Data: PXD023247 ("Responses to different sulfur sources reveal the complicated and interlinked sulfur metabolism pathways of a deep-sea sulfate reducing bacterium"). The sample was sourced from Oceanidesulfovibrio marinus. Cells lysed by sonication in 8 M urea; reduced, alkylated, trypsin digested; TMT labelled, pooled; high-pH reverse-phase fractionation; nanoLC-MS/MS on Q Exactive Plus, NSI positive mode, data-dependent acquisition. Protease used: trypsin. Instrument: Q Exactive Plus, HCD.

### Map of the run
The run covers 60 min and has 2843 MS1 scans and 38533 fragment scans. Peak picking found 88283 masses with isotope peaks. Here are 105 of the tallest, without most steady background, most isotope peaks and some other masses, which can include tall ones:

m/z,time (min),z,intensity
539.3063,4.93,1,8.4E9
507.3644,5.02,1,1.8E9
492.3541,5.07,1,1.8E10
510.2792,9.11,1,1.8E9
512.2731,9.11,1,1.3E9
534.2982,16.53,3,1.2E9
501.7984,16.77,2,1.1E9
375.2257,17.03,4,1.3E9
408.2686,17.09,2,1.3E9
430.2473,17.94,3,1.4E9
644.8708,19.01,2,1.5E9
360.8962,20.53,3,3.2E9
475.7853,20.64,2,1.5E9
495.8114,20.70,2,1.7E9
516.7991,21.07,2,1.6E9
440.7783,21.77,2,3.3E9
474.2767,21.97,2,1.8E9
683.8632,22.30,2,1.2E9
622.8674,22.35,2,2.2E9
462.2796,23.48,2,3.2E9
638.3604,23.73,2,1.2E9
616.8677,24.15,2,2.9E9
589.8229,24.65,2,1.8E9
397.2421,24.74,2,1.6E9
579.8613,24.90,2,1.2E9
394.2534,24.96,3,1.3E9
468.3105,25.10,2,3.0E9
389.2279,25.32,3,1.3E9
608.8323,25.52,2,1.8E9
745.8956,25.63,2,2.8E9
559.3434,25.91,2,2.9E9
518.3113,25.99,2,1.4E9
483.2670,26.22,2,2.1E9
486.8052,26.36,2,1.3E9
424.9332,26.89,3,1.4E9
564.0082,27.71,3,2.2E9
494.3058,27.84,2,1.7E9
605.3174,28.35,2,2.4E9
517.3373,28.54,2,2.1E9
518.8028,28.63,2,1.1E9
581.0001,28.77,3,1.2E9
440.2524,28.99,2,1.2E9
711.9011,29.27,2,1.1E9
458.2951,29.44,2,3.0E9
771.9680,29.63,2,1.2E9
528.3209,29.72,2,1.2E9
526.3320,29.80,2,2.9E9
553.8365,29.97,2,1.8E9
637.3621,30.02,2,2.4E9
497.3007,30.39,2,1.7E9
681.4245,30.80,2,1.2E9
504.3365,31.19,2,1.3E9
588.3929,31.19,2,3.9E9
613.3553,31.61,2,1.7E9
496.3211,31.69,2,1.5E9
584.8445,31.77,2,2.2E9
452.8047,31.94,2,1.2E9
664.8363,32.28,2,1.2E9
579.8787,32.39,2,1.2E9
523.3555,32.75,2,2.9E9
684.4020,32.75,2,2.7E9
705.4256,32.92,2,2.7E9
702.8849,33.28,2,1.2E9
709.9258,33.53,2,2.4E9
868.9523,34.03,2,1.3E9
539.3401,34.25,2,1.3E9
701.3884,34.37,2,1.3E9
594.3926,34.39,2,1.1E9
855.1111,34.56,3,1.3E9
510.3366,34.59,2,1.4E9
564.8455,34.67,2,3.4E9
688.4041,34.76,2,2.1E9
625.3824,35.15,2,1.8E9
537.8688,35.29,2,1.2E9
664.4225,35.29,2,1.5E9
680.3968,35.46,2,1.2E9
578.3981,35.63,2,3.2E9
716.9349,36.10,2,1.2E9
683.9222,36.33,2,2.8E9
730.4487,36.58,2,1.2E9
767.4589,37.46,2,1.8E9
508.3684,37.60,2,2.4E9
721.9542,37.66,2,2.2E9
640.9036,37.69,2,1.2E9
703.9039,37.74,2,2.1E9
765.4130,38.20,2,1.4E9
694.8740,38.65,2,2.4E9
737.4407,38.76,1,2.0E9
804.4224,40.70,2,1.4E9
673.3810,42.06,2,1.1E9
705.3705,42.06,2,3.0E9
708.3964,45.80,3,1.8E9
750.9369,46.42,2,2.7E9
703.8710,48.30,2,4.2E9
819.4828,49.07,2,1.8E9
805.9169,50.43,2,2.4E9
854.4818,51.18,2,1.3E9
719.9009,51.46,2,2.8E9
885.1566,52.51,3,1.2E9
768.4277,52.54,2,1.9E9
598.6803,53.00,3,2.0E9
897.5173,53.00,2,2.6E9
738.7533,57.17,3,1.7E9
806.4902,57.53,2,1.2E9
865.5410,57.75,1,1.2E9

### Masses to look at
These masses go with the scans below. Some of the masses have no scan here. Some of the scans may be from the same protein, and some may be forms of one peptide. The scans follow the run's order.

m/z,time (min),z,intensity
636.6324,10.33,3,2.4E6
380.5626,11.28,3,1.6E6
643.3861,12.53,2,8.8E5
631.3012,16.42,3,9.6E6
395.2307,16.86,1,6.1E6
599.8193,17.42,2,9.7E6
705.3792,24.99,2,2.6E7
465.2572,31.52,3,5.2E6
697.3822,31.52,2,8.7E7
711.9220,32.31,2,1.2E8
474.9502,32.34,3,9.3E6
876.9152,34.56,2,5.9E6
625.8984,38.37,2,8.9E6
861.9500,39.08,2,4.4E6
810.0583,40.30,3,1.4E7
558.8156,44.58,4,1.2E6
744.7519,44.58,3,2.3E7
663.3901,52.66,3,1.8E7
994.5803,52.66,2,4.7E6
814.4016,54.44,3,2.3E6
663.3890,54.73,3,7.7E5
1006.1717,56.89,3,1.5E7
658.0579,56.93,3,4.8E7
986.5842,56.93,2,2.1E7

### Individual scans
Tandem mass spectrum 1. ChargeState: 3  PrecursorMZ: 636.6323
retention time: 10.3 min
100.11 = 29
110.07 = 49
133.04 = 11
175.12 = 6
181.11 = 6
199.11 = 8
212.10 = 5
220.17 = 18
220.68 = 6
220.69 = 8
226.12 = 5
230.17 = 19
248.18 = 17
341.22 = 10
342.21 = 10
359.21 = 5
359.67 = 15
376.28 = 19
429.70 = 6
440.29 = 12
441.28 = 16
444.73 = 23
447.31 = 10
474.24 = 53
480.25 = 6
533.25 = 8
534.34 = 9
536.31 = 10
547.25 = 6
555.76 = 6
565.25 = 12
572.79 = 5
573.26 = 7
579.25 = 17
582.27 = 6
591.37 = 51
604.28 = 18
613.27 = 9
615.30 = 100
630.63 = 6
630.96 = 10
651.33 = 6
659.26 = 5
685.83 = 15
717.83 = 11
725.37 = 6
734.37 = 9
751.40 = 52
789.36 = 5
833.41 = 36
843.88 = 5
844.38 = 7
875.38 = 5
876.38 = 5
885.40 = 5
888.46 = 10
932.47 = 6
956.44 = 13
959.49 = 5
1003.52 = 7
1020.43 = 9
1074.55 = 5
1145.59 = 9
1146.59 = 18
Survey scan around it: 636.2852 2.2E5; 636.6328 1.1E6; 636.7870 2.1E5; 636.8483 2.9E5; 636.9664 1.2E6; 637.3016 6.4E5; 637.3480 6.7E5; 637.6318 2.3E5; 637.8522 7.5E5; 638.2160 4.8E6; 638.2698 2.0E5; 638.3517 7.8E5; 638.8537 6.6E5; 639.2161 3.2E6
Peaks accounted for:
y1 +K(+229.16): 376.28
y2 +A: 447.31
y3 +S: 534.34
y4 +G: 591.37
y5 +C(+57.02): 751.40
y6 +H: 888.46
y6(2+): 444.73
y7 +A: 959.49
y7(2+): 480.25
y11(2+): 717.83
b1 +(+229.16)-E: 359.21
b2 +D: 474.24
b5 +PM(+15.99)A: 789.36
b7 +C(+57.02)A: 1020.43
b8(2+) +H: 579.25
b9(2+) +C(+57.02): 659.26
y5-NH3: 734.37
y11-CH4SO(2+): 685.83
b5-CH4SO: 725.37
b6-CH4SO: 885.40
b7-CH4SO: 956.44
prec-CH4SO(3+): 615.30
prec-H2O(3+): 630.63
prec-NH3(3+): 630.96
Imm-H: 110.07
Imm-C(cam): 133.04
intact tag: 230.17
Sequence: (+229.16)-EDPM(+15.99)AC(+57.02)AHC(+57.02)GSAK(+229.16) 99%
Source protein: Valine--tRNA ligase (valS, A0ABX6NJ08)

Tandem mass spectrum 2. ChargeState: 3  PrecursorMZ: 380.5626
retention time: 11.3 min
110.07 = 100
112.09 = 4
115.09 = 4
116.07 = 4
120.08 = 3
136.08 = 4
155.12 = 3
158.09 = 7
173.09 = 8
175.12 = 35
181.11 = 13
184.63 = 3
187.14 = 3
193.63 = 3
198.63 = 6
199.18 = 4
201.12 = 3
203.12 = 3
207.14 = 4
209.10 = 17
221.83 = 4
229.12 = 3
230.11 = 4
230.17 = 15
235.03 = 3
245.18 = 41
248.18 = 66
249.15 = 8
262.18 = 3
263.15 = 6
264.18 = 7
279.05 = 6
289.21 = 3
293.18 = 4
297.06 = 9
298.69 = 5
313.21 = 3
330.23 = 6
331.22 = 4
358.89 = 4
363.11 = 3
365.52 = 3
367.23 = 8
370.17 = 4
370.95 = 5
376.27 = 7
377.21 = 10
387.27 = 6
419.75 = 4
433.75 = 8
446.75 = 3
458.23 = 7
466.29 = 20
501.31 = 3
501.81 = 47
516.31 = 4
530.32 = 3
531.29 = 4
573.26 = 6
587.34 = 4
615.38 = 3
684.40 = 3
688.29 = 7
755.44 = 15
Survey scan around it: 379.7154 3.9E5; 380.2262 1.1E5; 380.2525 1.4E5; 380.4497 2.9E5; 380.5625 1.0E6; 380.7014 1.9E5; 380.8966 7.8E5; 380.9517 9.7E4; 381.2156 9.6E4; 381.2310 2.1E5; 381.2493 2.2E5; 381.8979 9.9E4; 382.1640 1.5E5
Peaks accounted for:
y1 +R: 175.12
y3 +LV: 387.27
y4 +E: 516.31
y5 +V: 615.38
b1 +(+229.16)-H: 367.23
b3(2+) +AS: 263.15
b5(2+) +VE: 377.21
b6(2+) +L: 433.75
y1-NH3: 158.09
y6-H2O: 684.40
y7-H2O: 755.44
Imm-H: 110.07
Imm-R-NH3: 112.09
intact tag: 230.17
Sequence: (+229.16)-HASVELVR 99%
Source protein: FHA domain-containing protein (E8L03_02665, A0ABX6NBC3)

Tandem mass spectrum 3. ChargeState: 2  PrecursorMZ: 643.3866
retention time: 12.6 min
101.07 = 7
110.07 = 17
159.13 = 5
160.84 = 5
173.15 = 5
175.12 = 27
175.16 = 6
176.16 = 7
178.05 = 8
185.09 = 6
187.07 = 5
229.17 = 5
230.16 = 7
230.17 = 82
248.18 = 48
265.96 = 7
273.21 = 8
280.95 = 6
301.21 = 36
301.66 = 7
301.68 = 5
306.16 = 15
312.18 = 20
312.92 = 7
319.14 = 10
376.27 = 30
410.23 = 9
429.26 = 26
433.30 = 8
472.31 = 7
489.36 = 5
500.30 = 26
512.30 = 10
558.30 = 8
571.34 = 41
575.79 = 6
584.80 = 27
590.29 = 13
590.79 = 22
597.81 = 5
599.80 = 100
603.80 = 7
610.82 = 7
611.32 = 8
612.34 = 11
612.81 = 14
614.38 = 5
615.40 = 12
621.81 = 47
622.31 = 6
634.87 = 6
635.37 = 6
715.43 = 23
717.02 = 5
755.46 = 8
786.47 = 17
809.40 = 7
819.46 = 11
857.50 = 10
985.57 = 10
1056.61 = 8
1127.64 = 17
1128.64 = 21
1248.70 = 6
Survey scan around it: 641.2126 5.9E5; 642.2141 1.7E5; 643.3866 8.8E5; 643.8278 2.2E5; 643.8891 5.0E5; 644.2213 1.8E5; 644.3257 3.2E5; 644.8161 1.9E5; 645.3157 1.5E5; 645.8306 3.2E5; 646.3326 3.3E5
Peaks accounted for:
y1 +K(+229.16): 376.27
y2 +G: 433.30
y6: 715.43
y7 +A: 786.47
y8 +A: 857.50
y9 +Q: 985.57
b1 +(+229.16)-A: 301.21
b2 +Q: 429.26
b3 +A: 500.30
b4 +A: 571.34
a1: 273.21
a3: 472.31
prec-NH3(2+): 634.87
Imm-Q: 101.07
intact tag: 230.17
prec-NH3(2+) iso1: 635.37
Sequence: (+229.16)-AQAAAPGGGK(+229.16) 90%
Source protein: FHA domain-containing protein (E8L03_02665, A0ABX6NBC3)

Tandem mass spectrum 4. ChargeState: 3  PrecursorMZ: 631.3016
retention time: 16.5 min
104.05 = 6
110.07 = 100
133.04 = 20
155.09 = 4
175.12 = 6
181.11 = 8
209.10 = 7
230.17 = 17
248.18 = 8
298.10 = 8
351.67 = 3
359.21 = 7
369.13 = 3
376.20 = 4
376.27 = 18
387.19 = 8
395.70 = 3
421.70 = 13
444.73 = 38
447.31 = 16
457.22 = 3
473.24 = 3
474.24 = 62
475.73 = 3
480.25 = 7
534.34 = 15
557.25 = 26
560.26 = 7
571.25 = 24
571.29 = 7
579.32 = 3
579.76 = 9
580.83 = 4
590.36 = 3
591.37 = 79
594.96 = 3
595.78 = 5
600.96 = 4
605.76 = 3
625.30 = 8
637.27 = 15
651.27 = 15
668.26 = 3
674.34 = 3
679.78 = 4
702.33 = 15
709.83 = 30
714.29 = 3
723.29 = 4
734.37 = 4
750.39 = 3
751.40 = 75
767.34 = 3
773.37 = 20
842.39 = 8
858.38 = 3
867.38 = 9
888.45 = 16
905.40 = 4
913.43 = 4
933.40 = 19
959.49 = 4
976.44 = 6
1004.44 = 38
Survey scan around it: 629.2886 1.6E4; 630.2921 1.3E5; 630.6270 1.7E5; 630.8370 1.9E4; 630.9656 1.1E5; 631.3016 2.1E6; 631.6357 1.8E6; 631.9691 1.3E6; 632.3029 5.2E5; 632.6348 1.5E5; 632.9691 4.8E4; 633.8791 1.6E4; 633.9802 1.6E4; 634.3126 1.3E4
Relative to scan 1, this peptide measures about 15.99 Da lighter. Recurring here: that scan's y2, y3, y4, y5, y6, y6(2+), y7 and y7(2+). Shifted by that mass, divided by the ion's charge: that scan's b5 to 773.37, b7 to 1004.44, b8(2+) to 571.25, b9(2+) to 651.27, y11(2+) to 709.83.
Peaks accounted for:
y1 +K(+229.16): 376.27
y2 +A: 447.31
y3 +S: 534.34
y4 +G: 591.37
y5 +C(+57.02): 751.40
y5(2+): 376.20
y6 +H: 888.45
y6(2+): 444.73
y7 +A: 959.49
y7(2+): 480.25
y8(2+) +C(+57.02): 560.26
y9(2+) +A: 595.78
y11(2+) +PM: 709.83
y12(2+) +D: 767.34
b1 +(+229.16)-E: 359.21
b2 +D: 474.24
b3 +P: 571.29
b4 +M: 702.33
b5 +A: 773.37
b6 +C(+57.02): 933.40
b7 +A: 1004.44
b8(2+) +H: 571.25
b9(2+) +C(+57.02): 651.27
b10(2+) +G: 679.78
b11(2+) +S: 723.29
y5-NH3: 734.37
b11-H2O(2+): 714.29
a4: 674.34
a6: 905.40
a7: 976.44
prec-H2O(3+): 625.30
internal AH-CO: 181.11
internal AH: 209.10
internal HC(+57.02): 298.10
internal C(+57.02)AH: 369.13
internal PMAC(+57.02)AH: 668.26
Imm-M: 104.05
Imm-H: 110.07
Imm-C(cam): 133.04
intact tag: 230.17
Sequence: (+229.16)-EDPMAC(+57.02)AHC(+57.02)GSAK(+229.16) 99%
Source protein: Valine--tRNA ligase (valS, A0ABX6NJ08)

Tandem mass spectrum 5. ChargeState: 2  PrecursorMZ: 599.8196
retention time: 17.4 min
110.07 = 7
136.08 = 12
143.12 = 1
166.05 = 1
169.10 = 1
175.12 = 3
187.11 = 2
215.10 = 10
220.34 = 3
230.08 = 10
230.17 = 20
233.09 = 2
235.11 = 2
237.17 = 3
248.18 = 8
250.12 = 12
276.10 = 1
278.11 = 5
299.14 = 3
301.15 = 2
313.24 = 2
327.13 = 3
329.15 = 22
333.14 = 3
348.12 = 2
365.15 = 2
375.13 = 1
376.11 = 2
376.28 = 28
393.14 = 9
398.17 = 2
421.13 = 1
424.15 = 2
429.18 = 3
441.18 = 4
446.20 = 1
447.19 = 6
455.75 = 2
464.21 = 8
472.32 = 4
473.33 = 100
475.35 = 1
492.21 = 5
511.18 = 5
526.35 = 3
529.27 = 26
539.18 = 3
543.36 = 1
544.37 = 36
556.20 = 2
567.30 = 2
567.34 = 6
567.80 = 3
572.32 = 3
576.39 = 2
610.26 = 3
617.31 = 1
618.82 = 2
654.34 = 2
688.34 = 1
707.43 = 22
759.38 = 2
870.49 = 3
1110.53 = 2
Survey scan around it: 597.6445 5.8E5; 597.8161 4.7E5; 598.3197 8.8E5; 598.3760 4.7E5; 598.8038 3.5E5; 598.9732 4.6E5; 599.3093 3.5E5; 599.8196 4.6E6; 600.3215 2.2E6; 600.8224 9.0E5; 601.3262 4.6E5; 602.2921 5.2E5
Peaks accounted for:
y1 +K(+229.16): 376.28
y2 +P: 473.33
y3 +A: 544.37
y4 +Y: 707.43
y5 +Y: 870.49
b2 +VD: 215.10
b3 +N: 329.15
b4 +Y: 492.21
y3-H2O: 526.35
a2: 187.11
a3: 301.15
a4: 464.21
internal AP: 169.10
internal DN: 230.08
internal YA: 235.11
internal NY-CO: 250.12
internal NY: 278.11
internal YY-CO: 299.14
internal YY: 327.13
internal DNY: 393.14
internal YYA: 398.17
internal NYY: 441.18
internal DNYY: 556.20
Imm-Y: 136.08
intact tag: 230.17
Sequence: VDNYYAPK(+229.16) 99%
Source protein: dTDP-4-dehydrorhamnose 3,5-epimerase (rfbC, A0A6P1ZQ69)

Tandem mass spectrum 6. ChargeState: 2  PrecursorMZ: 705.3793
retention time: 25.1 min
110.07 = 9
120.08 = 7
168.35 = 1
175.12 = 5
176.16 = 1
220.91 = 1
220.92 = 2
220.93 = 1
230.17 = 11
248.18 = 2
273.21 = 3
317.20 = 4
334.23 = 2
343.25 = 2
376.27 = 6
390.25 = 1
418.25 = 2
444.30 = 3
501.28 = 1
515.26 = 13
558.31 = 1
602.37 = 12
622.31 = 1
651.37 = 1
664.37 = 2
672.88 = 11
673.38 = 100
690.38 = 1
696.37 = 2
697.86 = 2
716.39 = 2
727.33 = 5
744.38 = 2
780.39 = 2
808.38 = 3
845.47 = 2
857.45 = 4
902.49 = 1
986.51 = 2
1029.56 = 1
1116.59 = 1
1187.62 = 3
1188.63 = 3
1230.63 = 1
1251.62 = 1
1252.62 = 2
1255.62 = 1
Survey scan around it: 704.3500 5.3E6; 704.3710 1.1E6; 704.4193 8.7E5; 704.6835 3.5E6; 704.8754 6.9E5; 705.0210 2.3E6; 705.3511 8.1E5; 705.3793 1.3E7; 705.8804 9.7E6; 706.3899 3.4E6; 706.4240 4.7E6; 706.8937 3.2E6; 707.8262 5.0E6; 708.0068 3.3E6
Peaks accounted for:
y1 +K(+229.16): 376.27
y3 +PE: 602.37
y5 +GW: 845.47
b1 +(+229.16)-S: 317.20
b2 +T: 418.25
b4 +M(+15.99)G: 622.31
b5 +W: 808.38
y7-CH4SO: 1029.56
b3-CH4SO: 501.28
b4-CH4SO: 558.31
b5-CH4SO: 744.38
a2: 390.25
a5: 780.39
prec-CH4SO(2+): 673.38
prec-H2O(2+): 696.37
intact tag: 230.17
Sequence: (+229.16)-STM(+15.99)GWPEK(+229.16) 85%
Source protein: Valine--tRNA ligase (valS, A0ABX6NJ08)

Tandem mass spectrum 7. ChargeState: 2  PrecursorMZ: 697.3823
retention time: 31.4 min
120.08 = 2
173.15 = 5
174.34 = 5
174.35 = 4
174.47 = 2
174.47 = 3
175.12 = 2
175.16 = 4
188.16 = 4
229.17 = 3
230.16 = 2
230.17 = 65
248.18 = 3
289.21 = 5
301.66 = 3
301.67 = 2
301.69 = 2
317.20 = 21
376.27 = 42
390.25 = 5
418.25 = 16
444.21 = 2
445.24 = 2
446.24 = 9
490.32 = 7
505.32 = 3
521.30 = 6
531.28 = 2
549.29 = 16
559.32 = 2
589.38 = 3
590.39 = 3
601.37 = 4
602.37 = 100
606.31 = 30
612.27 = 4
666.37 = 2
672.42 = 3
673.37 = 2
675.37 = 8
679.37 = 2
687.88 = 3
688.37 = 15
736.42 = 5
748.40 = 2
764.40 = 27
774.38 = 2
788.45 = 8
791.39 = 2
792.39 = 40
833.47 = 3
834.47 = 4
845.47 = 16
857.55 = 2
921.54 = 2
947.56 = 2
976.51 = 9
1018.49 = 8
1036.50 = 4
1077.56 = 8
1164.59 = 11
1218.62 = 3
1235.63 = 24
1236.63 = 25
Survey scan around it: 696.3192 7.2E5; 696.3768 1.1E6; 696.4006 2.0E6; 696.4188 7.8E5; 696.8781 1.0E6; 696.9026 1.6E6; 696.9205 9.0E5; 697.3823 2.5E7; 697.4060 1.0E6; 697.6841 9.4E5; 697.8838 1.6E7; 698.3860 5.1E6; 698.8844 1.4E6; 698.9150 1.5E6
Relative to scan 6, the neutral mass is about 15.99 Da lighter. The peaks in common include that scan's b1, b2, y1, y3 and y5. Moved by the same mass: that scan's b4 to 606.31, b5 to 792.39.
Peaks accounted for:
y1 +K(+229.16): 376.27
y2 +E: 505.32
y3 +P: 602.37
y4 +W: 788.45
y5 +G: 845.47
y6 +M: 976.51
y7 +T: 1077.56
b1 +(+229.16)-S: 317.20
b2 +T: 418.25
b3 +M: 549.29
b4 +G: 606.31
b5 +W: 792.39
b7 +PE: 1018.49
b3-H2O: 531.28
b5-H2O: 774.38
a1: 289.21
a2: 390.25
a3: 521.30
a5: 764.40
prec-H2O(2+): 688.37
intact tag: 230.17
Sequence: (+229.16)-STMGWPEK(+229.16) 99%
Source protein: Valine--tRNA ligase (valS, A0ABX6NJ08)

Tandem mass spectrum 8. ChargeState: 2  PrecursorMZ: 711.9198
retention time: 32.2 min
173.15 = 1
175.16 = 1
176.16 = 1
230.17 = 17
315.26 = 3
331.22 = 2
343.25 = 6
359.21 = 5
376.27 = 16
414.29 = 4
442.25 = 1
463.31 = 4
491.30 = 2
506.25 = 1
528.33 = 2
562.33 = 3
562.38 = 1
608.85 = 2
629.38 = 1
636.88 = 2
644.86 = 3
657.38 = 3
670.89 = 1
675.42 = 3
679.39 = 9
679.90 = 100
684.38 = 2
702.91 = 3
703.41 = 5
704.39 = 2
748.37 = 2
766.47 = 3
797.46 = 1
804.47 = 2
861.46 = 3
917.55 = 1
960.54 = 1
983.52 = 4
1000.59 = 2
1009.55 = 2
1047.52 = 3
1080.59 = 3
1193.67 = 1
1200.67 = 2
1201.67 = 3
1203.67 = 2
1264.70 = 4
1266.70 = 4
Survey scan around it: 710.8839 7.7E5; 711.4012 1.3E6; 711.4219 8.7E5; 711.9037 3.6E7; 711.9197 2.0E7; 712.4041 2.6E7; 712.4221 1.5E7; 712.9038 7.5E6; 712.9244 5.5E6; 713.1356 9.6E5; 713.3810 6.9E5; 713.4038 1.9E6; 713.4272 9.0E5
Peaks accounted for:
y1 +K(+229.16): 376.27
y2 +S: 463.31
y5 +GFV: 766.47
y7 +NE: 1009.55
y8 +A: 1080.59
b1 +(+229.16)-L: 343.25
b2 +A: 414.29
b3 +N: 528.33
b4 +E: 657.38
b6 +GF: 861.46
b7 +V: 960.54
a1: 315.26
a4: 629.38
prec-NH3(2+): 703.41
intact tag: 230.17
Sequence: (+229.16)-LANEGFVSK(+229.16) 99%
Source protein: Valine--tRNA ligase (valS, A0ABX6NJ08)
Another precursor seems to contribute: (+229.16)-EM(+15.99)LEIADK(+229.16) [z=2] - y2 491.30, b2 506.25, y3 562.33, y4 675.42, b4 748.37, y5 804.47, y6 917.55, b7 1047.52

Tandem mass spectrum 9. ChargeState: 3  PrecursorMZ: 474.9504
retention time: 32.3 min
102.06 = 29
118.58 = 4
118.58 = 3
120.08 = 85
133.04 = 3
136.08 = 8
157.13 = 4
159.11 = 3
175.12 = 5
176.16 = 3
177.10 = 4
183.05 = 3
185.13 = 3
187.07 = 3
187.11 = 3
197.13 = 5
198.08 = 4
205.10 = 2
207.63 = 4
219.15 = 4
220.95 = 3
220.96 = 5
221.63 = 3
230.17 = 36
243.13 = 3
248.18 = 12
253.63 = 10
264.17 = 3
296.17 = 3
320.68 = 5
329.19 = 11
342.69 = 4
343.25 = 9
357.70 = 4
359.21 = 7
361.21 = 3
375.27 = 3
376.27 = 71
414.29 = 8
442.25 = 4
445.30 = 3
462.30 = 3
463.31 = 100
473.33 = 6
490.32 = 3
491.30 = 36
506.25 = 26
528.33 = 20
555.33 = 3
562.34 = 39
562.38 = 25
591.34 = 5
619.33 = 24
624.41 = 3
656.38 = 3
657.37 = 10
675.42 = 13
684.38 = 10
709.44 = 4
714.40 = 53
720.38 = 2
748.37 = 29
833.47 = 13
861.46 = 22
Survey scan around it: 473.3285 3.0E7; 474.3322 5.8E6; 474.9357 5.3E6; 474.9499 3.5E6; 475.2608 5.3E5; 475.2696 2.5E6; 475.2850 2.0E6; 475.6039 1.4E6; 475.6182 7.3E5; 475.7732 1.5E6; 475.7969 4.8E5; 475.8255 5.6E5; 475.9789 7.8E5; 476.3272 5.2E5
The same neutral mass as scan 8, at another charge and at about the same time. Recurring here: that scan's b1, b2, b3, b4, b6, y1 and y2.
Peaks accounted for:
y1 +K(+229.16): 376.27
y2 +S: 463.31
y3 +V: 562.38
y4 +F: 709.44
b1 +(+229.16)-L: 343.25
b2 +A: 414.29
b3 +N: 528.33
b4 +E: 657.37
b5 +G: 714.40
b6 +F: 861.46
y2-H2O: 445.30
a6: 833.47
internal VS-CO: 159.11
internal GF-CO: 177.10
internal EG: 187.07
internal VS: 187.11
internal GF: 205.10
Imm-E: 102.06
Imm-F: 120.08
intact tag: 230.17
Sequence: (+229.16)-LANEGFVSK(+229.16) 99%
Source protein: Valine--tRNA ligase (valS, A0ABX6NJ08)
Another precursor seems to contribute: (+229.16)-EM(+15.99)LEIADK(+229.16) [z=3] - y2 491.30, b2 506.25, y3 562.34, b3 619.33, y4 675.42, b4 748.37

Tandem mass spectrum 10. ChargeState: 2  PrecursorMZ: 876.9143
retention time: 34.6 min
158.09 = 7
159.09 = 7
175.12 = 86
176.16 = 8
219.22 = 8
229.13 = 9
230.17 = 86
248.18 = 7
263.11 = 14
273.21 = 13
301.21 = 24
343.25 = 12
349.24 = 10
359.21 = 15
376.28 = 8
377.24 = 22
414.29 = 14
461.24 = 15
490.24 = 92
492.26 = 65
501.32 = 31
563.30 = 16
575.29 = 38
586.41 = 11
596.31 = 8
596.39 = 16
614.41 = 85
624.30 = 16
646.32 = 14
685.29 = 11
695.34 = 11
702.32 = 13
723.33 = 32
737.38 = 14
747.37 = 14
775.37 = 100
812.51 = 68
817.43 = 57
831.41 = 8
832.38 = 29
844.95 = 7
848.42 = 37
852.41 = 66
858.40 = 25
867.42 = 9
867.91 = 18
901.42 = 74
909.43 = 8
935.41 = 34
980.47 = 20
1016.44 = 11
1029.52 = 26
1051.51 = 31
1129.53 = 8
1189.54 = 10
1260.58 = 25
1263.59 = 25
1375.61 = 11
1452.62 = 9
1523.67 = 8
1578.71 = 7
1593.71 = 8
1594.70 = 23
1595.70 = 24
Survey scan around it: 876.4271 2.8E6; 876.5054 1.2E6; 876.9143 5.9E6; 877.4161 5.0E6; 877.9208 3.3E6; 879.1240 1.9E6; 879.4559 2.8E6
Peaks accounted for:
y1 +R: 175.12
y3 +WE: 490.24
y5 +PD: 702.32
y8 +GAA: 901.42
y9 +D: 1016.44
y10 +L: 1129.53
y12 +C(+57.02)Y: 1452.62
b1 +(+229.16)-A: 301.21
b2 +C(+57.02): 461.24
b3 +Y: 624.30
b4 +L: 737.38
b5 +D: 852.41
b6 +G: 909.43
b7 +A: 980.47
b8 +A: 1051.51
b10 +PD: 1263.59
b12 +WE: 1578.71
y1-NH3: 158.09
y5-NH3: 685.29
a1: 273.21
a3: 596.31
prec-H2O(2+): 867.91
Imm-W: 159.09
intact tag: 230.17
Sequence: (+229.16)-AC(+57.02)YLDGAAPDWER 99%
Source protein: ATP-grasp domain-containing protein (E8L03_03710, A0ABX6NLV3)

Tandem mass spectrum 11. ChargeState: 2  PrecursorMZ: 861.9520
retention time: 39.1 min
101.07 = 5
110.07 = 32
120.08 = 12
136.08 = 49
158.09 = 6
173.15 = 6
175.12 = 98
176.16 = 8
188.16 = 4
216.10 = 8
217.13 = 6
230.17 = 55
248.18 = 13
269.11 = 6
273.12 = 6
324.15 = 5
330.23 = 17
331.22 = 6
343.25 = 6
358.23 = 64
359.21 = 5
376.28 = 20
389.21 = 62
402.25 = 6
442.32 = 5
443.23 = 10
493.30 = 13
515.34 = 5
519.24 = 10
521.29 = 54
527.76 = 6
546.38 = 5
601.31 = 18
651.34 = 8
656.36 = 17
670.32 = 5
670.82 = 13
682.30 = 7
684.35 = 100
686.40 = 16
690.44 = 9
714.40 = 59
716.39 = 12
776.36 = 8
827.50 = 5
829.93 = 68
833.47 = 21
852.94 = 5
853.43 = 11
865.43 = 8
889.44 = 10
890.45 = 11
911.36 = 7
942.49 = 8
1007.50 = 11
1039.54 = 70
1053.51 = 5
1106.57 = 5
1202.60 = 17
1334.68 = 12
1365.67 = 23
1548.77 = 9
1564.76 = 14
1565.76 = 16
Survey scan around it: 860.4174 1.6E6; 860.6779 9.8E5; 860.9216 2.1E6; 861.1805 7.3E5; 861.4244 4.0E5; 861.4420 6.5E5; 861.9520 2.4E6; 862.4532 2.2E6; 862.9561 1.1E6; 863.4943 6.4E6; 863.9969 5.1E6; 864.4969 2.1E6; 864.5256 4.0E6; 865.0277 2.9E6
Peaks accounted for:
y1 +R: 175.12
y3 +VD: 389.21
y6 +VLD: 716.39
y8 +PE: 942.49
y9 +P: 1039.54
y10 +Y: 1202.60
y11 +Y: 1365.67
b1 +(+229.16)-Q: 358.23
b2 +Y: 521.29
b3 +Y: 684.35
b6 +PPE: 1007.50
b7 +V: 1106.57
b9 +LD: 1334.68
b11 +VD: 1548.77
y1-NH3: 158.09
y2-NH3: 273.12
a1: 330.23
a2: 493.30
a3: 656.36
prec-H2O(2+): 852.94
prec-NH3(2+): 853.43
internal PPE: 324.15
internal PPEVLD: 651.34
Imm-Q: 101.07
Imm-Y: 136.08
intact tag: 230.17
Sequence: (+229.16)-QYYPPEVLDVDR 99%
Source protein: ATP-grasp domain-containing protein (E8L03_03710, A0ABX6NLV3)

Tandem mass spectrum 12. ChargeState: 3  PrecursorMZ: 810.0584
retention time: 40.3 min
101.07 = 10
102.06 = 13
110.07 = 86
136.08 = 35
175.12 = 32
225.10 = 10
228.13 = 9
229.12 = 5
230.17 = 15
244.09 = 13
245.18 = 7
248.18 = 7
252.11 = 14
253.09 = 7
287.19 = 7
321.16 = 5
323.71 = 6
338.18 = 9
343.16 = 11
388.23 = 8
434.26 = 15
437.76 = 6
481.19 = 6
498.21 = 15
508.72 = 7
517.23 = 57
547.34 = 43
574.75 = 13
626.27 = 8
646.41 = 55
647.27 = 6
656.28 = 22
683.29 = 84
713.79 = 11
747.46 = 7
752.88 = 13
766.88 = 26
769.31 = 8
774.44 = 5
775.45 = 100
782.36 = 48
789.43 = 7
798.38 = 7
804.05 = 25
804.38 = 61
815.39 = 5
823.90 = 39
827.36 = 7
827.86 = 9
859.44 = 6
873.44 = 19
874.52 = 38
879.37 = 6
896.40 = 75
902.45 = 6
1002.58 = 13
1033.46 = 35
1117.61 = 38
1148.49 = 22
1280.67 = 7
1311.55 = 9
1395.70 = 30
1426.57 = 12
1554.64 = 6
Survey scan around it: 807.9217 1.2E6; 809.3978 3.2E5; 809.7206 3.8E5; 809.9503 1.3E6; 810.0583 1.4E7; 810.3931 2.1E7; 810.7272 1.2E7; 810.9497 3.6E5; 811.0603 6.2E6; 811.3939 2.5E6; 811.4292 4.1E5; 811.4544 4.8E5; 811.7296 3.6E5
Peaks accounted for:
y1 +R: 175.12
y2 +Y: 338.18
y3 +C(+57.02): 498.21
y4 +Q: 626.27
y5 +G: 683.29
y6 +V: 782.36
y7 +N: 896.40
y8 +H: 1033.46
y8(2+): 517.23
y9 +D: 1148.49
y9(2+): 574.75
y10 +Y: 1311.55
y10(2+): 656.28
y11 +D: 1426.57
y11(2+): 713.79
y12 +Q: 1554.64
y13(2+) +V: 827.36
b1 +(+229.16)-G: 287.19
b2 +F: 434.26
b3 +L: 547.34
b4 +V: 646.41
b5 +E: 775.45
b6 +V: 874.52
b7 +Q: 1002.58
b8 +D: 1117.61
b9 +Y: 1280.67
b10 +D: 1395.70
b11(2+) +H: 766.88
b12(2+) +N: 823.90
b13(2+) +V: 873.44
y2-NH3: 321.16
y3-NH3: 481.19
y7-NH3: 879.37
y8-NH3(2+): 508.72
y10-H2O(2+): 647.27
y12-NH3(2+): 769.31
b12-NH3(2+): 815.39
a5: 747.46
prec-H2O(3+): 804.05
prec-NH3(3+): 804.38
internal DH-CO: 225.10
internal VQ: 228.13
internal VE: 229.12
internal QD: 244.09
internal HN: 252.11
internal DH: 253.09
internal VQD: 343.16
Imm-Q: 101.07
Imm-E: 102.06
Imm-H: 110.07
Imm-Y: 136.08
intact tag: 230.17
y13(2+) iso1: 827.86
Sequence: (+229.16)-GFLVEVQDYDHNVGQC(+57.02)YR 99%
Source protein: Valine--tRNA ligase (valS, A0ABX6NJ08)

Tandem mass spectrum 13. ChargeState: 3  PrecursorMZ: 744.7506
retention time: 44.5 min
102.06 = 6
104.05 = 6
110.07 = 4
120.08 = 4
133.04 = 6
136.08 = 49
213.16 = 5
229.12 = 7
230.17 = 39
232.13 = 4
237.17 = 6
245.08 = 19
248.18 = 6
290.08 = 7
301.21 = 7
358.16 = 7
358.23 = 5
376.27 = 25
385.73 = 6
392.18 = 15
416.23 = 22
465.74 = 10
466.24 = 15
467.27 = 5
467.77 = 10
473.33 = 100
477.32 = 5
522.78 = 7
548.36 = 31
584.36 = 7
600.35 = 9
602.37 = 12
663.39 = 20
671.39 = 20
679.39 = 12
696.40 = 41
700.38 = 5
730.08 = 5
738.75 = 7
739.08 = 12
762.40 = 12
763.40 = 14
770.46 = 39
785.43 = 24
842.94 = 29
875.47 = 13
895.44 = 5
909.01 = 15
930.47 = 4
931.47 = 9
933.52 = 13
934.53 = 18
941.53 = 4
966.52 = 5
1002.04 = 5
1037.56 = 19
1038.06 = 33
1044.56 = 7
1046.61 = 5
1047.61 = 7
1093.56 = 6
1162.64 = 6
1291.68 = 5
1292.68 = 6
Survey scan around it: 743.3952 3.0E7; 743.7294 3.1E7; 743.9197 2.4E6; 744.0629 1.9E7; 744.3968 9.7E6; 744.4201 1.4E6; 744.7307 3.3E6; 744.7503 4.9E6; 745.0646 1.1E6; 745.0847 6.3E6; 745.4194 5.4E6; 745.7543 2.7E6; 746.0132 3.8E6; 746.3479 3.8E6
Peaks accounted for:
y1 +K(+229.16): 376.27
y2 +T: 477.32
y3 +A: 548.36
y4 +D: 663.39
y6 +PD: 875.47
y15(2+): 909.01
y16(2+) +D: 966.52
b1 +(+229.16)-A: 301.21
b2 +D: 416.23
b5 +VNA: 700.38
b8 +ALG: 941.53
b11(2+) +IFR: 679.39
b13(2+) +PD: 785.43
b14(2+) +D: 842.94
prec-H2O(3+): 738.75
prec-NH3(3+): 739.08
Imm-F: 120.08
intact tag: 230.17
Sequence: (+229.16)-ADVNAALGIFRPDDATK(+229.16) 99%
Source protein: Potassium transporter KefB (E8L03_20245, A0ABX6NKB2)

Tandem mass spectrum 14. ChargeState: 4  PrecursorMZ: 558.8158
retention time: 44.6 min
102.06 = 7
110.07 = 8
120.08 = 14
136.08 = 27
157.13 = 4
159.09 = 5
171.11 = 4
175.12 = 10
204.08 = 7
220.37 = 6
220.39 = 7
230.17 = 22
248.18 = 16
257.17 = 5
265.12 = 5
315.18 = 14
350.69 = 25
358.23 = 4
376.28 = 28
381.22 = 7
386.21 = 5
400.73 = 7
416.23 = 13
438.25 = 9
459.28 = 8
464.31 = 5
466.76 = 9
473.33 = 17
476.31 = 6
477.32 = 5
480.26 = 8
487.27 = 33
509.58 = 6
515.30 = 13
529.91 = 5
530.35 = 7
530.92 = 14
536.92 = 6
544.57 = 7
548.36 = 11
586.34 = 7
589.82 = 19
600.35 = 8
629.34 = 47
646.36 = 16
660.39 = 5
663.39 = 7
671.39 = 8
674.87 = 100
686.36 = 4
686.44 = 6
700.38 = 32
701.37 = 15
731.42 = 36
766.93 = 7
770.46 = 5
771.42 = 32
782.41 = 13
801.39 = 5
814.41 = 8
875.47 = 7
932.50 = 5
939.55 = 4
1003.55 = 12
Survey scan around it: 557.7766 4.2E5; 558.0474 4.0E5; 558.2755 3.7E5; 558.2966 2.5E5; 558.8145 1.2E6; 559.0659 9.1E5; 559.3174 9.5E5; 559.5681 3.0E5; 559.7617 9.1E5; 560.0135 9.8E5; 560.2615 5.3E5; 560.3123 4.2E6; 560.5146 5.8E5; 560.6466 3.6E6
The same neutral mass as scan 13, in a different charge state and at about the same time. The peaks in common include scan 13's b2, b5, y1, y2, y3, y4 and y6.
Peaks accounted for:
y1 +K(+229.16): 376.28
y2 +T: 477.32
y3 +A: 548.36
y4 +D: 663.39
y6 +PD: 875.47
y8(2+) +FR: 589.82
y9(2+) +I: 646.36
y10(2+) +G: 674.87
y11(2+) +L: 731.42
y12(2+) +A: 766.93
b2 +(+229.16)-AD: 416.23
b3 +V: 515.30
b4 +N: 629.34
b5 +A: 700.38
b6 +A: 771.42
y3-H2O: 530.35
internal LG: 171.11
Imm-F: 120.08
intact tag: 230.17
Sequence: (+229.16)-ADVNAALGIFRPDDATK(+229.16) 99%
Source protein: Potassium transporter KefB (E8L03_20245, A0ABX6NKB2)

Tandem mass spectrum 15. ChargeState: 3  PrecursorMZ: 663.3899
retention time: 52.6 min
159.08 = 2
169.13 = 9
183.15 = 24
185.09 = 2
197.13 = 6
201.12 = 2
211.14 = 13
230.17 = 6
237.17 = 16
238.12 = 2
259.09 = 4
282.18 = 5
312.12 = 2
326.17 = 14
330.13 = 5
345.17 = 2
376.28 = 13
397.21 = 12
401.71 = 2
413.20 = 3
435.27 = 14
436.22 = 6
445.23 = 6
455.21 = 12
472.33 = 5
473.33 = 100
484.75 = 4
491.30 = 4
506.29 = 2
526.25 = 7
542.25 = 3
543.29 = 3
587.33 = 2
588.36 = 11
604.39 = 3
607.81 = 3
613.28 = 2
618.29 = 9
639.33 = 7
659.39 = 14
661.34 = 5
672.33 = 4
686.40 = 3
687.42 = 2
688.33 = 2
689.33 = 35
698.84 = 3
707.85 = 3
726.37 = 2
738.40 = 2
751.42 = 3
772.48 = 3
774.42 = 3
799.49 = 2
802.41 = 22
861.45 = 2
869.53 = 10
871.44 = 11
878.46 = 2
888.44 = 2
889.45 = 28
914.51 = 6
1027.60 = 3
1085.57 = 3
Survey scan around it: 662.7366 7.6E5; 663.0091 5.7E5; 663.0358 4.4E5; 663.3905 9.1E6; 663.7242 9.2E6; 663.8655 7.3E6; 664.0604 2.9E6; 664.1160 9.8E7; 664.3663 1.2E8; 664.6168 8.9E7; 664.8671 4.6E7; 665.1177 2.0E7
Peaks accounted for:
y1 +K(+229.16): 376.28
y2 +D: 491.30
y3 +I: 604.39
y4 +M(+15.99): 751.42
b4: 587.33
b5 +V: 686.40
b6 +I: 799.49
b7 +D: 914.51
y4-CH4SO: 687.42
intact tag: 230.17
Sequence: (+229.16)-SVGNVIDPLIM(+15.99)IDK(+229.16) 90%
Source protein: Valine--tRNA ligase (valS, A0ABX6NJ08)
Another precursor seems to contribute: (+229.16)-DESGALSPVEEALVGTPIADPK(+229.16) [z=4] - y2 473.33, y3 588.36, b4 618.29, y4 659.39, b5 689.33, y5 772.48, b6 802.41, y6 869.53, b7 889.45, y8 1027.60, b9 1085.57

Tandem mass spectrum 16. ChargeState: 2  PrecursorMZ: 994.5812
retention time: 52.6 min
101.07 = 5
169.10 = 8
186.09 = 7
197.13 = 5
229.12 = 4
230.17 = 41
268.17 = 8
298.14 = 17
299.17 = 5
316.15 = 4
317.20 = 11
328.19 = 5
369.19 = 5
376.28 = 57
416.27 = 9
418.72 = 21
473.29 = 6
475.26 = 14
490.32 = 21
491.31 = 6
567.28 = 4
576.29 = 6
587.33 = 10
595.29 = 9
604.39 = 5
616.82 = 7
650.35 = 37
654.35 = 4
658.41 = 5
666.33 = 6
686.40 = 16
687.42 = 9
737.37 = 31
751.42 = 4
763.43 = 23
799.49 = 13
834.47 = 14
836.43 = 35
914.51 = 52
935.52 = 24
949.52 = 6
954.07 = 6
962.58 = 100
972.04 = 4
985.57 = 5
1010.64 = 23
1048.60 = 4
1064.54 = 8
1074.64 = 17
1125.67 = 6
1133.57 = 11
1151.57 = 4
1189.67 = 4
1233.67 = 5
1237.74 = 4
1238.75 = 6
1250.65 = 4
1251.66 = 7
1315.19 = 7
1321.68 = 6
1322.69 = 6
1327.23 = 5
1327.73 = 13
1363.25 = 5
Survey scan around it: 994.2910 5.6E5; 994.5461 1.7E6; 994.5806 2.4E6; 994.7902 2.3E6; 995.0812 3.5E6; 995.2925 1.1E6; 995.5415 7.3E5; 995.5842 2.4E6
Same neutral mass as scan 15, in a different charge state and at about the same time. Recurring here: scan 15's b4, b5, b6, b7, y1, y2, y3 and y4.
Peaks accounted for:
y1 +K(+229.16): 376.28
y2 +D: 491.31
y3 +I: 604.39
y4 +M(+15.99): 751.42
y7 +PLI: 1074.64
y8 +D: 1189.67
b1 +(+229.16)-S: 317.20
b2 +V: 416.27
b3 +G: 473.29
b4 +N: 587.33
b5 +V: 686.40
b6 +I: 799.49
b7 +D: 914.51
b10 +PLI: 1237.74
y4-CH4SO: 687.42
y7-CH4SO: 1010.64
y8-CH4SO: 1125.67
a5: 658.41
prec-CH4SO(2+): 962.58
prec-H2O(2+): 985.57
internal VID: 328.19
intact tag: 230.17
b10 iso1: 1238.75
Sequence: (+229.16)-SVGNVIDPLIM(+15.99)IDK(+229.16) 99%
Source protein: Valine--tRNA ligase (valS, A0ABX6NJ08)

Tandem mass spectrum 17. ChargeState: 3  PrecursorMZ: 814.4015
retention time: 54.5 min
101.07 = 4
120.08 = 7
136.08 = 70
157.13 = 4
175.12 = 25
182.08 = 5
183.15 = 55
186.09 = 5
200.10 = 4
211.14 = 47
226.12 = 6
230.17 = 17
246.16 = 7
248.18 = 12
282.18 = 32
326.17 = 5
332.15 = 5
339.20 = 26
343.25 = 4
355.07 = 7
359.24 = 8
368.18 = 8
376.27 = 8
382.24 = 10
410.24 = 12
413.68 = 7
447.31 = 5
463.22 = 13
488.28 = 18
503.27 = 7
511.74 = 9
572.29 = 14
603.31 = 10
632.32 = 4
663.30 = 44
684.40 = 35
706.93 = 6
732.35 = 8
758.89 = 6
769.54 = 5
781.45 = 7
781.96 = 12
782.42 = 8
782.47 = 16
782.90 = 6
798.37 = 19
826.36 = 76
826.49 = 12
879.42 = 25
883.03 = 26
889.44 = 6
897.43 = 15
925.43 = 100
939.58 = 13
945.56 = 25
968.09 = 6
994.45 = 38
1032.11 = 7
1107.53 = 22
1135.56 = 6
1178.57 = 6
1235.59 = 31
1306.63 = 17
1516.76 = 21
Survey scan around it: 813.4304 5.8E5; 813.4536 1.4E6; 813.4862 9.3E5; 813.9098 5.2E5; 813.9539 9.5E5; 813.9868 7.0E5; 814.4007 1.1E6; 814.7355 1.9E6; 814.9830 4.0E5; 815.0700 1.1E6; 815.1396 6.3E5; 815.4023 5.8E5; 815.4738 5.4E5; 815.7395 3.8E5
Peaks accounted for:
y1 +R: 175.12
y2 +A: 246.16
y3 +L: 359.24
y4 +E: 488.28
y5 +D: 603.31
y6 +E: 732.35
y7 +F: 879.42
y8 +D: 994.45
y9 +I: 1107.53
y10 +A: 1178.57
y11 +G: 1235.59
y12 +A: 1306.63
y14 +PL: 1516.76
y14(2+): 758.89
b3 +(+229.16)-GSE: 503.27
b4 +C(+57.02): 663.30
b5 +Y: 826.36
b6 +V: 925.43
b8 +PL: 1135.56
a5: 798.37
a6: 897.43
internal PL-CO: 183.15
internal AGA: 200.10
internal PL: 211.14
internal PLA: 282.18
internal PLAG: 339.20
internal PLAGA: 410.24
Imm-F: 120.08
Imm-Y: 136.08
intact tag: 230.17
Sequence: (+229.16)-GSEC(+57.02)YVPLAGAIDFEDELAR 99%
Source protein: Valine--tRNA ligase (valS, A0ABX6NJ08)

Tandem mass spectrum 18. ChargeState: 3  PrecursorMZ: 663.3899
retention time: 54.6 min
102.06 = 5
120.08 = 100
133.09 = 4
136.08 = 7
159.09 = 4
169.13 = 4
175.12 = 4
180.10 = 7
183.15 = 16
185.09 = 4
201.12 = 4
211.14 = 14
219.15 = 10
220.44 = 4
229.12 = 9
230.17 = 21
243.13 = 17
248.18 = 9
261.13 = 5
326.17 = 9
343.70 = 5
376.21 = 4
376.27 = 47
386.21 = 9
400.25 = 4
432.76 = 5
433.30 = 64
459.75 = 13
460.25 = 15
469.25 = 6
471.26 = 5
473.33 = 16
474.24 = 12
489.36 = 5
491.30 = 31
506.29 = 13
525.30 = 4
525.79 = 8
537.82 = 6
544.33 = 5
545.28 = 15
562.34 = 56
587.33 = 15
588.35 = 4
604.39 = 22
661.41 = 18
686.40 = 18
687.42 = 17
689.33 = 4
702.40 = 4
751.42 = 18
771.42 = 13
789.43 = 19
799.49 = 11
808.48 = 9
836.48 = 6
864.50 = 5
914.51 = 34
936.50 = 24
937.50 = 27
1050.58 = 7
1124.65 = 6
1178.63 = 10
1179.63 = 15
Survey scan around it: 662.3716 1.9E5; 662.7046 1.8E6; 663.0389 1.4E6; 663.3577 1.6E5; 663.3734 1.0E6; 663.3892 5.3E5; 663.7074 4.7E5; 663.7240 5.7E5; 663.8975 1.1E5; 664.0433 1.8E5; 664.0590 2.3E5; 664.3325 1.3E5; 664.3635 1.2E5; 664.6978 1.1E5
Same precursor as scan 15, but 2 min later. Recurring here: scan 15's b4, b5, b6, b7, y1, y2, y3 and y4.
Peaks accounted for:
y1 +K(+229.16): 376.27
y2 +D: 491.30
y3 +I: 604.39
y4 +M(+15.99): 751.42
y4(2+): 376.21
y5 +I: 864.50
y5(2+): 432.76
y7(2+) +PL: 537.82
y13(2+): 836.48
b4: 587.33
b5 +V: 686.40
b6 +I: 799.49
b7 +D: 914.51
b9 +PL: 1124.65
y4-CH4SO: 687.42
internal IDP: 326.17
internal PLIM(+15.99): 471.26
intact tag: 230.17
Sequence: (+229.16)-SVGNVIDPLIM(+15.99)IDK(+229.16) 99%
Source protein: Valine--tRNA ligase (valS, A0ABX6NJ08)

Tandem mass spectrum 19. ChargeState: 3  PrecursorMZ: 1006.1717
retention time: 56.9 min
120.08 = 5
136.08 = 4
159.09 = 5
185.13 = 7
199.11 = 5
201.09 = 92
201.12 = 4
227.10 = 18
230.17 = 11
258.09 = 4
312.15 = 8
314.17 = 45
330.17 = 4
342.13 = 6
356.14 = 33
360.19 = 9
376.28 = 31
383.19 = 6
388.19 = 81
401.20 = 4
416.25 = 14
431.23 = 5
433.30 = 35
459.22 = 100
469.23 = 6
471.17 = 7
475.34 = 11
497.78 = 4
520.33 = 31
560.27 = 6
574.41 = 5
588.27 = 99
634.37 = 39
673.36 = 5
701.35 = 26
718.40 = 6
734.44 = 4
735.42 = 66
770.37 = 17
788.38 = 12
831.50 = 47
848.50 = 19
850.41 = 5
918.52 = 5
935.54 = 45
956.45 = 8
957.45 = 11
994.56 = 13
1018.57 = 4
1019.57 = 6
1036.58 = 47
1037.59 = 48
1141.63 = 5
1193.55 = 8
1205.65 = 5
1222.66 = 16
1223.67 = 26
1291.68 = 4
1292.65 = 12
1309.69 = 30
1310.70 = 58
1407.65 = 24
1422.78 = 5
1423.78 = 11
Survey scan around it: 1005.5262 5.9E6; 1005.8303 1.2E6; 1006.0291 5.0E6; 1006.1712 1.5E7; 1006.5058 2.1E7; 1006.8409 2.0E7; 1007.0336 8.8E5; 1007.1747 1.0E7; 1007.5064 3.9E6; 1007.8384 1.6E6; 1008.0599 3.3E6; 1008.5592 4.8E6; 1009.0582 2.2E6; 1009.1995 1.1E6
Peaks accounted for:
y1 +K(+229.16): 376.28
y2 +V: 475.34
y3 +V: 574.41
y4 +C(+57.02): 734.44
y5 +P: 831.50
y5(2+): 416.25
y6 +Y: 994.56
y6(2+): 497.78
y7 +F: 1141.63
b6: 850.41
b9 +LDD: 1193.55
b11 +VD: 1407.65
Imm-F: 120.08
Imm-Y: 136.08
intact tag: 230.17
Sequence: (+229.16)-GVAYDDLDDVDPEELFYPC(+57.02)VVK(+229.16) 90%
Source protein: ATP-grasp domain-containing protein (E8L03_03710, A0ABX6NLV3)

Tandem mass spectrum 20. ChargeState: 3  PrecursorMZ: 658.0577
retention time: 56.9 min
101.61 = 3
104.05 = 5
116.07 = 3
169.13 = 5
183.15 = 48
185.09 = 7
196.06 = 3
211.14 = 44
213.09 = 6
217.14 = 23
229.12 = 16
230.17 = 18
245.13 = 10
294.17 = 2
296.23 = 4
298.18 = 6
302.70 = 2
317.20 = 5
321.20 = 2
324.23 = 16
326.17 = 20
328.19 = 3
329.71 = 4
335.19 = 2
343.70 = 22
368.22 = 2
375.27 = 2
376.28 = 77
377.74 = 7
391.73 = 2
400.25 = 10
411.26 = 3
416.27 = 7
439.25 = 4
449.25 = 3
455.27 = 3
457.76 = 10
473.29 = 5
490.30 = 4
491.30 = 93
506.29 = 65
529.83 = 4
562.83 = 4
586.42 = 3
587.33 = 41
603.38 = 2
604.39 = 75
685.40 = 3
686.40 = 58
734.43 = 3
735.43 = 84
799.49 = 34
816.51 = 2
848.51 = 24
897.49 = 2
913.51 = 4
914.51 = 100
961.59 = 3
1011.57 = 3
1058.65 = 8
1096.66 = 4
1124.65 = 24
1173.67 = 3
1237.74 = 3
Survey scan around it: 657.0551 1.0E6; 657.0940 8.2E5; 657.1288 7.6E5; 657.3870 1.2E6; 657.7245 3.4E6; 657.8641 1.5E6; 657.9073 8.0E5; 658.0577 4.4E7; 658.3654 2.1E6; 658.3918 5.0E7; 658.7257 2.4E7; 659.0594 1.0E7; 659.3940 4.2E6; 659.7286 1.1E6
Relative to scan 16, the neutral mass is about 16.00 Da lighter. The peaks in common include scan 16's b4, b5, b6, b7, b10, y1, y2 and y3. Moved by the same mass: scan 16's y4 to 735.43, y7 to 1058.65, y8 to 1173.67.
Peaks accounted for:
y1 +K(+229.16): 376.28
y2 +D: 491.30
y3 +I: 604.39
y3(2+): 302.70
y4 +M: 735.43
y4(2+): 368.22
y5 +I: 848.51
y6 +L: 961.59
y7 +P: 1058.65
y7(2+): 529.83
y8 +D: 1173.67
b1 +(+229.16)-S: 317.20
b2 +V: 416.27
b3 +G: 473.29
b4 +N: 587.33
b5 +V: 686.40
b6 +I: 799.49
b7 +D: 914.51
b8 +P: 1011.57
b9 +L: 1124.65
b10 +I: 1237.74
b7-NH3: 897.49
a9: 1096.66
internal PL-CO: 183.15
internal DP-CO: 185.09
internal PL: 211.14
internal DP: 213.09
internal IM-CO: 217.14
internal ID: 229.12
internal IM: 245.13
internal PLI: 324.23
internal IDP: 326.17
internal VID: 328.19
internal IDPL: 439.25
internal PLIM: 455.27
Imm-M: 104.05
intact tag: 230.17
Sequence: (+229.16)-SVGNVIDPLIMIDK(+229.16) 99%
Source protein: Valine--tRNA ligase (valS, A0ABX6NJ08)

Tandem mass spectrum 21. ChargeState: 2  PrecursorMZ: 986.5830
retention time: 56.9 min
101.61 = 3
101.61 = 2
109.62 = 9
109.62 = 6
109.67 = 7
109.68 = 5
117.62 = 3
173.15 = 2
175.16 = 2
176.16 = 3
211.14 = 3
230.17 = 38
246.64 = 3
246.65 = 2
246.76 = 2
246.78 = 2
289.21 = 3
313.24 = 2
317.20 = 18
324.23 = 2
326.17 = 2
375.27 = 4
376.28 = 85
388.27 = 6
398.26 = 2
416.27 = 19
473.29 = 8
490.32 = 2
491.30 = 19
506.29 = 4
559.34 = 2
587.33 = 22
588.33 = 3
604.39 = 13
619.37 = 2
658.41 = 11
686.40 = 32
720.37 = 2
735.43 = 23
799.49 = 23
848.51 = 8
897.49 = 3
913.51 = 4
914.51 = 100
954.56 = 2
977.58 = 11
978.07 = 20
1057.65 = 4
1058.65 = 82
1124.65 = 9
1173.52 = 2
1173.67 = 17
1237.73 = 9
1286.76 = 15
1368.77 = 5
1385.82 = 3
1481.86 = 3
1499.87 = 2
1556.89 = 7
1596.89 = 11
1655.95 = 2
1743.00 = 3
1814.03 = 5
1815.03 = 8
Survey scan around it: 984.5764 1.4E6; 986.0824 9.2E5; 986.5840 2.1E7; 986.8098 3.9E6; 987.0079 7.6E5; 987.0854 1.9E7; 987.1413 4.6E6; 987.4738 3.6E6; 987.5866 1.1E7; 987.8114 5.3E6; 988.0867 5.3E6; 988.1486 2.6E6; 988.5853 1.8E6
The same neutral mass as scan 20, in a different charge state and at about the same time. The peaks in common include scan 20's b10, y1, y2, y3, y4, y5, y7 and y8.
Peaks accounted for:
y1 +K(+229.16): 376.28
y2 +D: 491.30
y3 +I: 604.39
y4 +M: 735.43
y5 +I: 848.51
y7 +PL: 1058.65
y8 +D: 1173.67
y9 +I: 1286.76
y10 +V: 1385.82
y11 +N: 1499.87
y12 +G: 1556.89
y13 +V: 1655.95
b1 +(+229.16)-S: 317.20
b2 +V: 416.27
b3 +G: 473.29
b4 +N: 587.33
b5 +V: 686.40
b6 +I: 799.49
b7 +D: 914.51
b9 +PL: 1124.65
b10 +I: 1237.73
b11 +M: 1368.77
b12 +I: 1481.86
b13 +D: 1596.89
b2-H2O: 398.26
b7-NH3: 897.49
a1: 289.21
a2: 388.27
a4: 559.34
a5: 658.41
prec-H2O(2+): 977.58
prec-NH3(2+): 978.07
internal PL: 211.14
internal PLI: 324.23
internal IDP: 326.17
intact tag: 230.17
Sequence: (+229.16)-SVGNVIDPLIMIDK(+229.16) 99%
Source protein: Valine--tRNA ligase (valS, A0ABX6NJ08)

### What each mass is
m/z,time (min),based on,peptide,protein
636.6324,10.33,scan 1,(+229.16)-EDPM(+15.99)AC(+57.02)AHC(+57.02)GSAK(+229.16),valS
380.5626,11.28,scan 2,(+229.16)-HASVELVR,FHA domain-containing protein (A0ABX6NBC3)
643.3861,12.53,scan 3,(+229.16)-AQAAAPGGGK(+229.16),FHA domain-containing protein (A0ABX6NBC3)
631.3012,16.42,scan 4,(+229.16)-EDPMAC(+57.02)AHC(+57.02)GSAK(+229.16),valS
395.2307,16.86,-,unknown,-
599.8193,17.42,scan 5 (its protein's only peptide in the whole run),VDNYYAPK(+229.16),rfbC (rests on one peptide)
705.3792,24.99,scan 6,(+229.16)-STM(+15.99)GWPEK(+229.16),valS
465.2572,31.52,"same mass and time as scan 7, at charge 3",(+229.16)-STMGWPEK(+229.16),valS
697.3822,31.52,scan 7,(+229.16)-STMGWPEK(+229.16),valS
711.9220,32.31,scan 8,(+229.16)-LANEGFVSK(+229.16),valS
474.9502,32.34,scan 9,(+229.16)-LANEGFVSK(+229.16),valS
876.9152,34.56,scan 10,(+229.16)-AC(+57.02)YLDGAAPDWER,ATP-grasp domain-containing protein (A0ABX6NLV3)
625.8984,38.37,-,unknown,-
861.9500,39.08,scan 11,(+229.16)-QYYPPEVLDVDR,ATP-grasp domain-containing protein (A0ABX6NLV3)
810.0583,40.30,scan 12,(+229.16)-GFLVEVQDYDHNVGQC(+57.02)YR,valS
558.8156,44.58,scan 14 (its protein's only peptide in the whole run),(+229.16)-ADVNAALGIFRPDDATK(+229.16),Potassium transporter KefB (A0ABX6NKB2) (rests on one peptide)
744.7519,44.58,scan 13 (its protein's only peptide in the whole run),(+229.16)-ADVNAALGIFRPDDATK(+229.16),Potassium transporter KefB (A0ABX6NKB2) (rests on one peptide)
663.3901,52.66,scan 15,(+229.16)-SVGNVIDPLIM(+15.99)IDK(+229.16),valS
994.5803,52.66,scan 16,(+229.16)-SVGNVIDPLIM(+15.99)IDK(+229.16),valS
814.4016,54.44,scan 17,(+229.16)-GSEC(+57.02)YVPLAGAIDFEDELAR,valS
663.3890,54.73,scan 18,(+229.16)-SVGNVIDPLIM(+15.99)IDK(+229.16),valS
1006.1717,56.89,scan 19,(+229.16)-GVAYDDLDDVDPEELFYPC(+57.02)VVK(+229.16),ATP-grasp domain-containing protein (A0ABX6NLV3)
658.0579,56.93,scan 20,(+229.16)-SVGNVIDPLIMIDK(+229.16),valS
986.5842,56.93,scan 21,(+229.16)-SVGNVIDPLIMIDK(+229.16),valS

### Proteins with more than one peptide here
- Scans 1, 4, 6, 7, 8, 9, 12, 15, 16, 17, 18, 20 and 21: 6 peptides of Valine--tRNA ligase (valS, A0ABX6NJ08). These scans cover residues 339-356, 438-450, 470-477, 537-550, 814-833 and 852-860 of its 896 residues.
- Scans 2 and 3: 2 peptides of FHA domain-containing protein (E8L03_02665, A0ABX6NBC3). These scans cover residues 13-22 and 65-72 of its 132 residues.
- Scans 10, 11 and 19: 3 peptides of ATP-grasp domain-containing protein (E8L03_03710, A0ABX6NLV3). These scans cover residues 107-128, 163-174 and 292-304 of its 389 residues.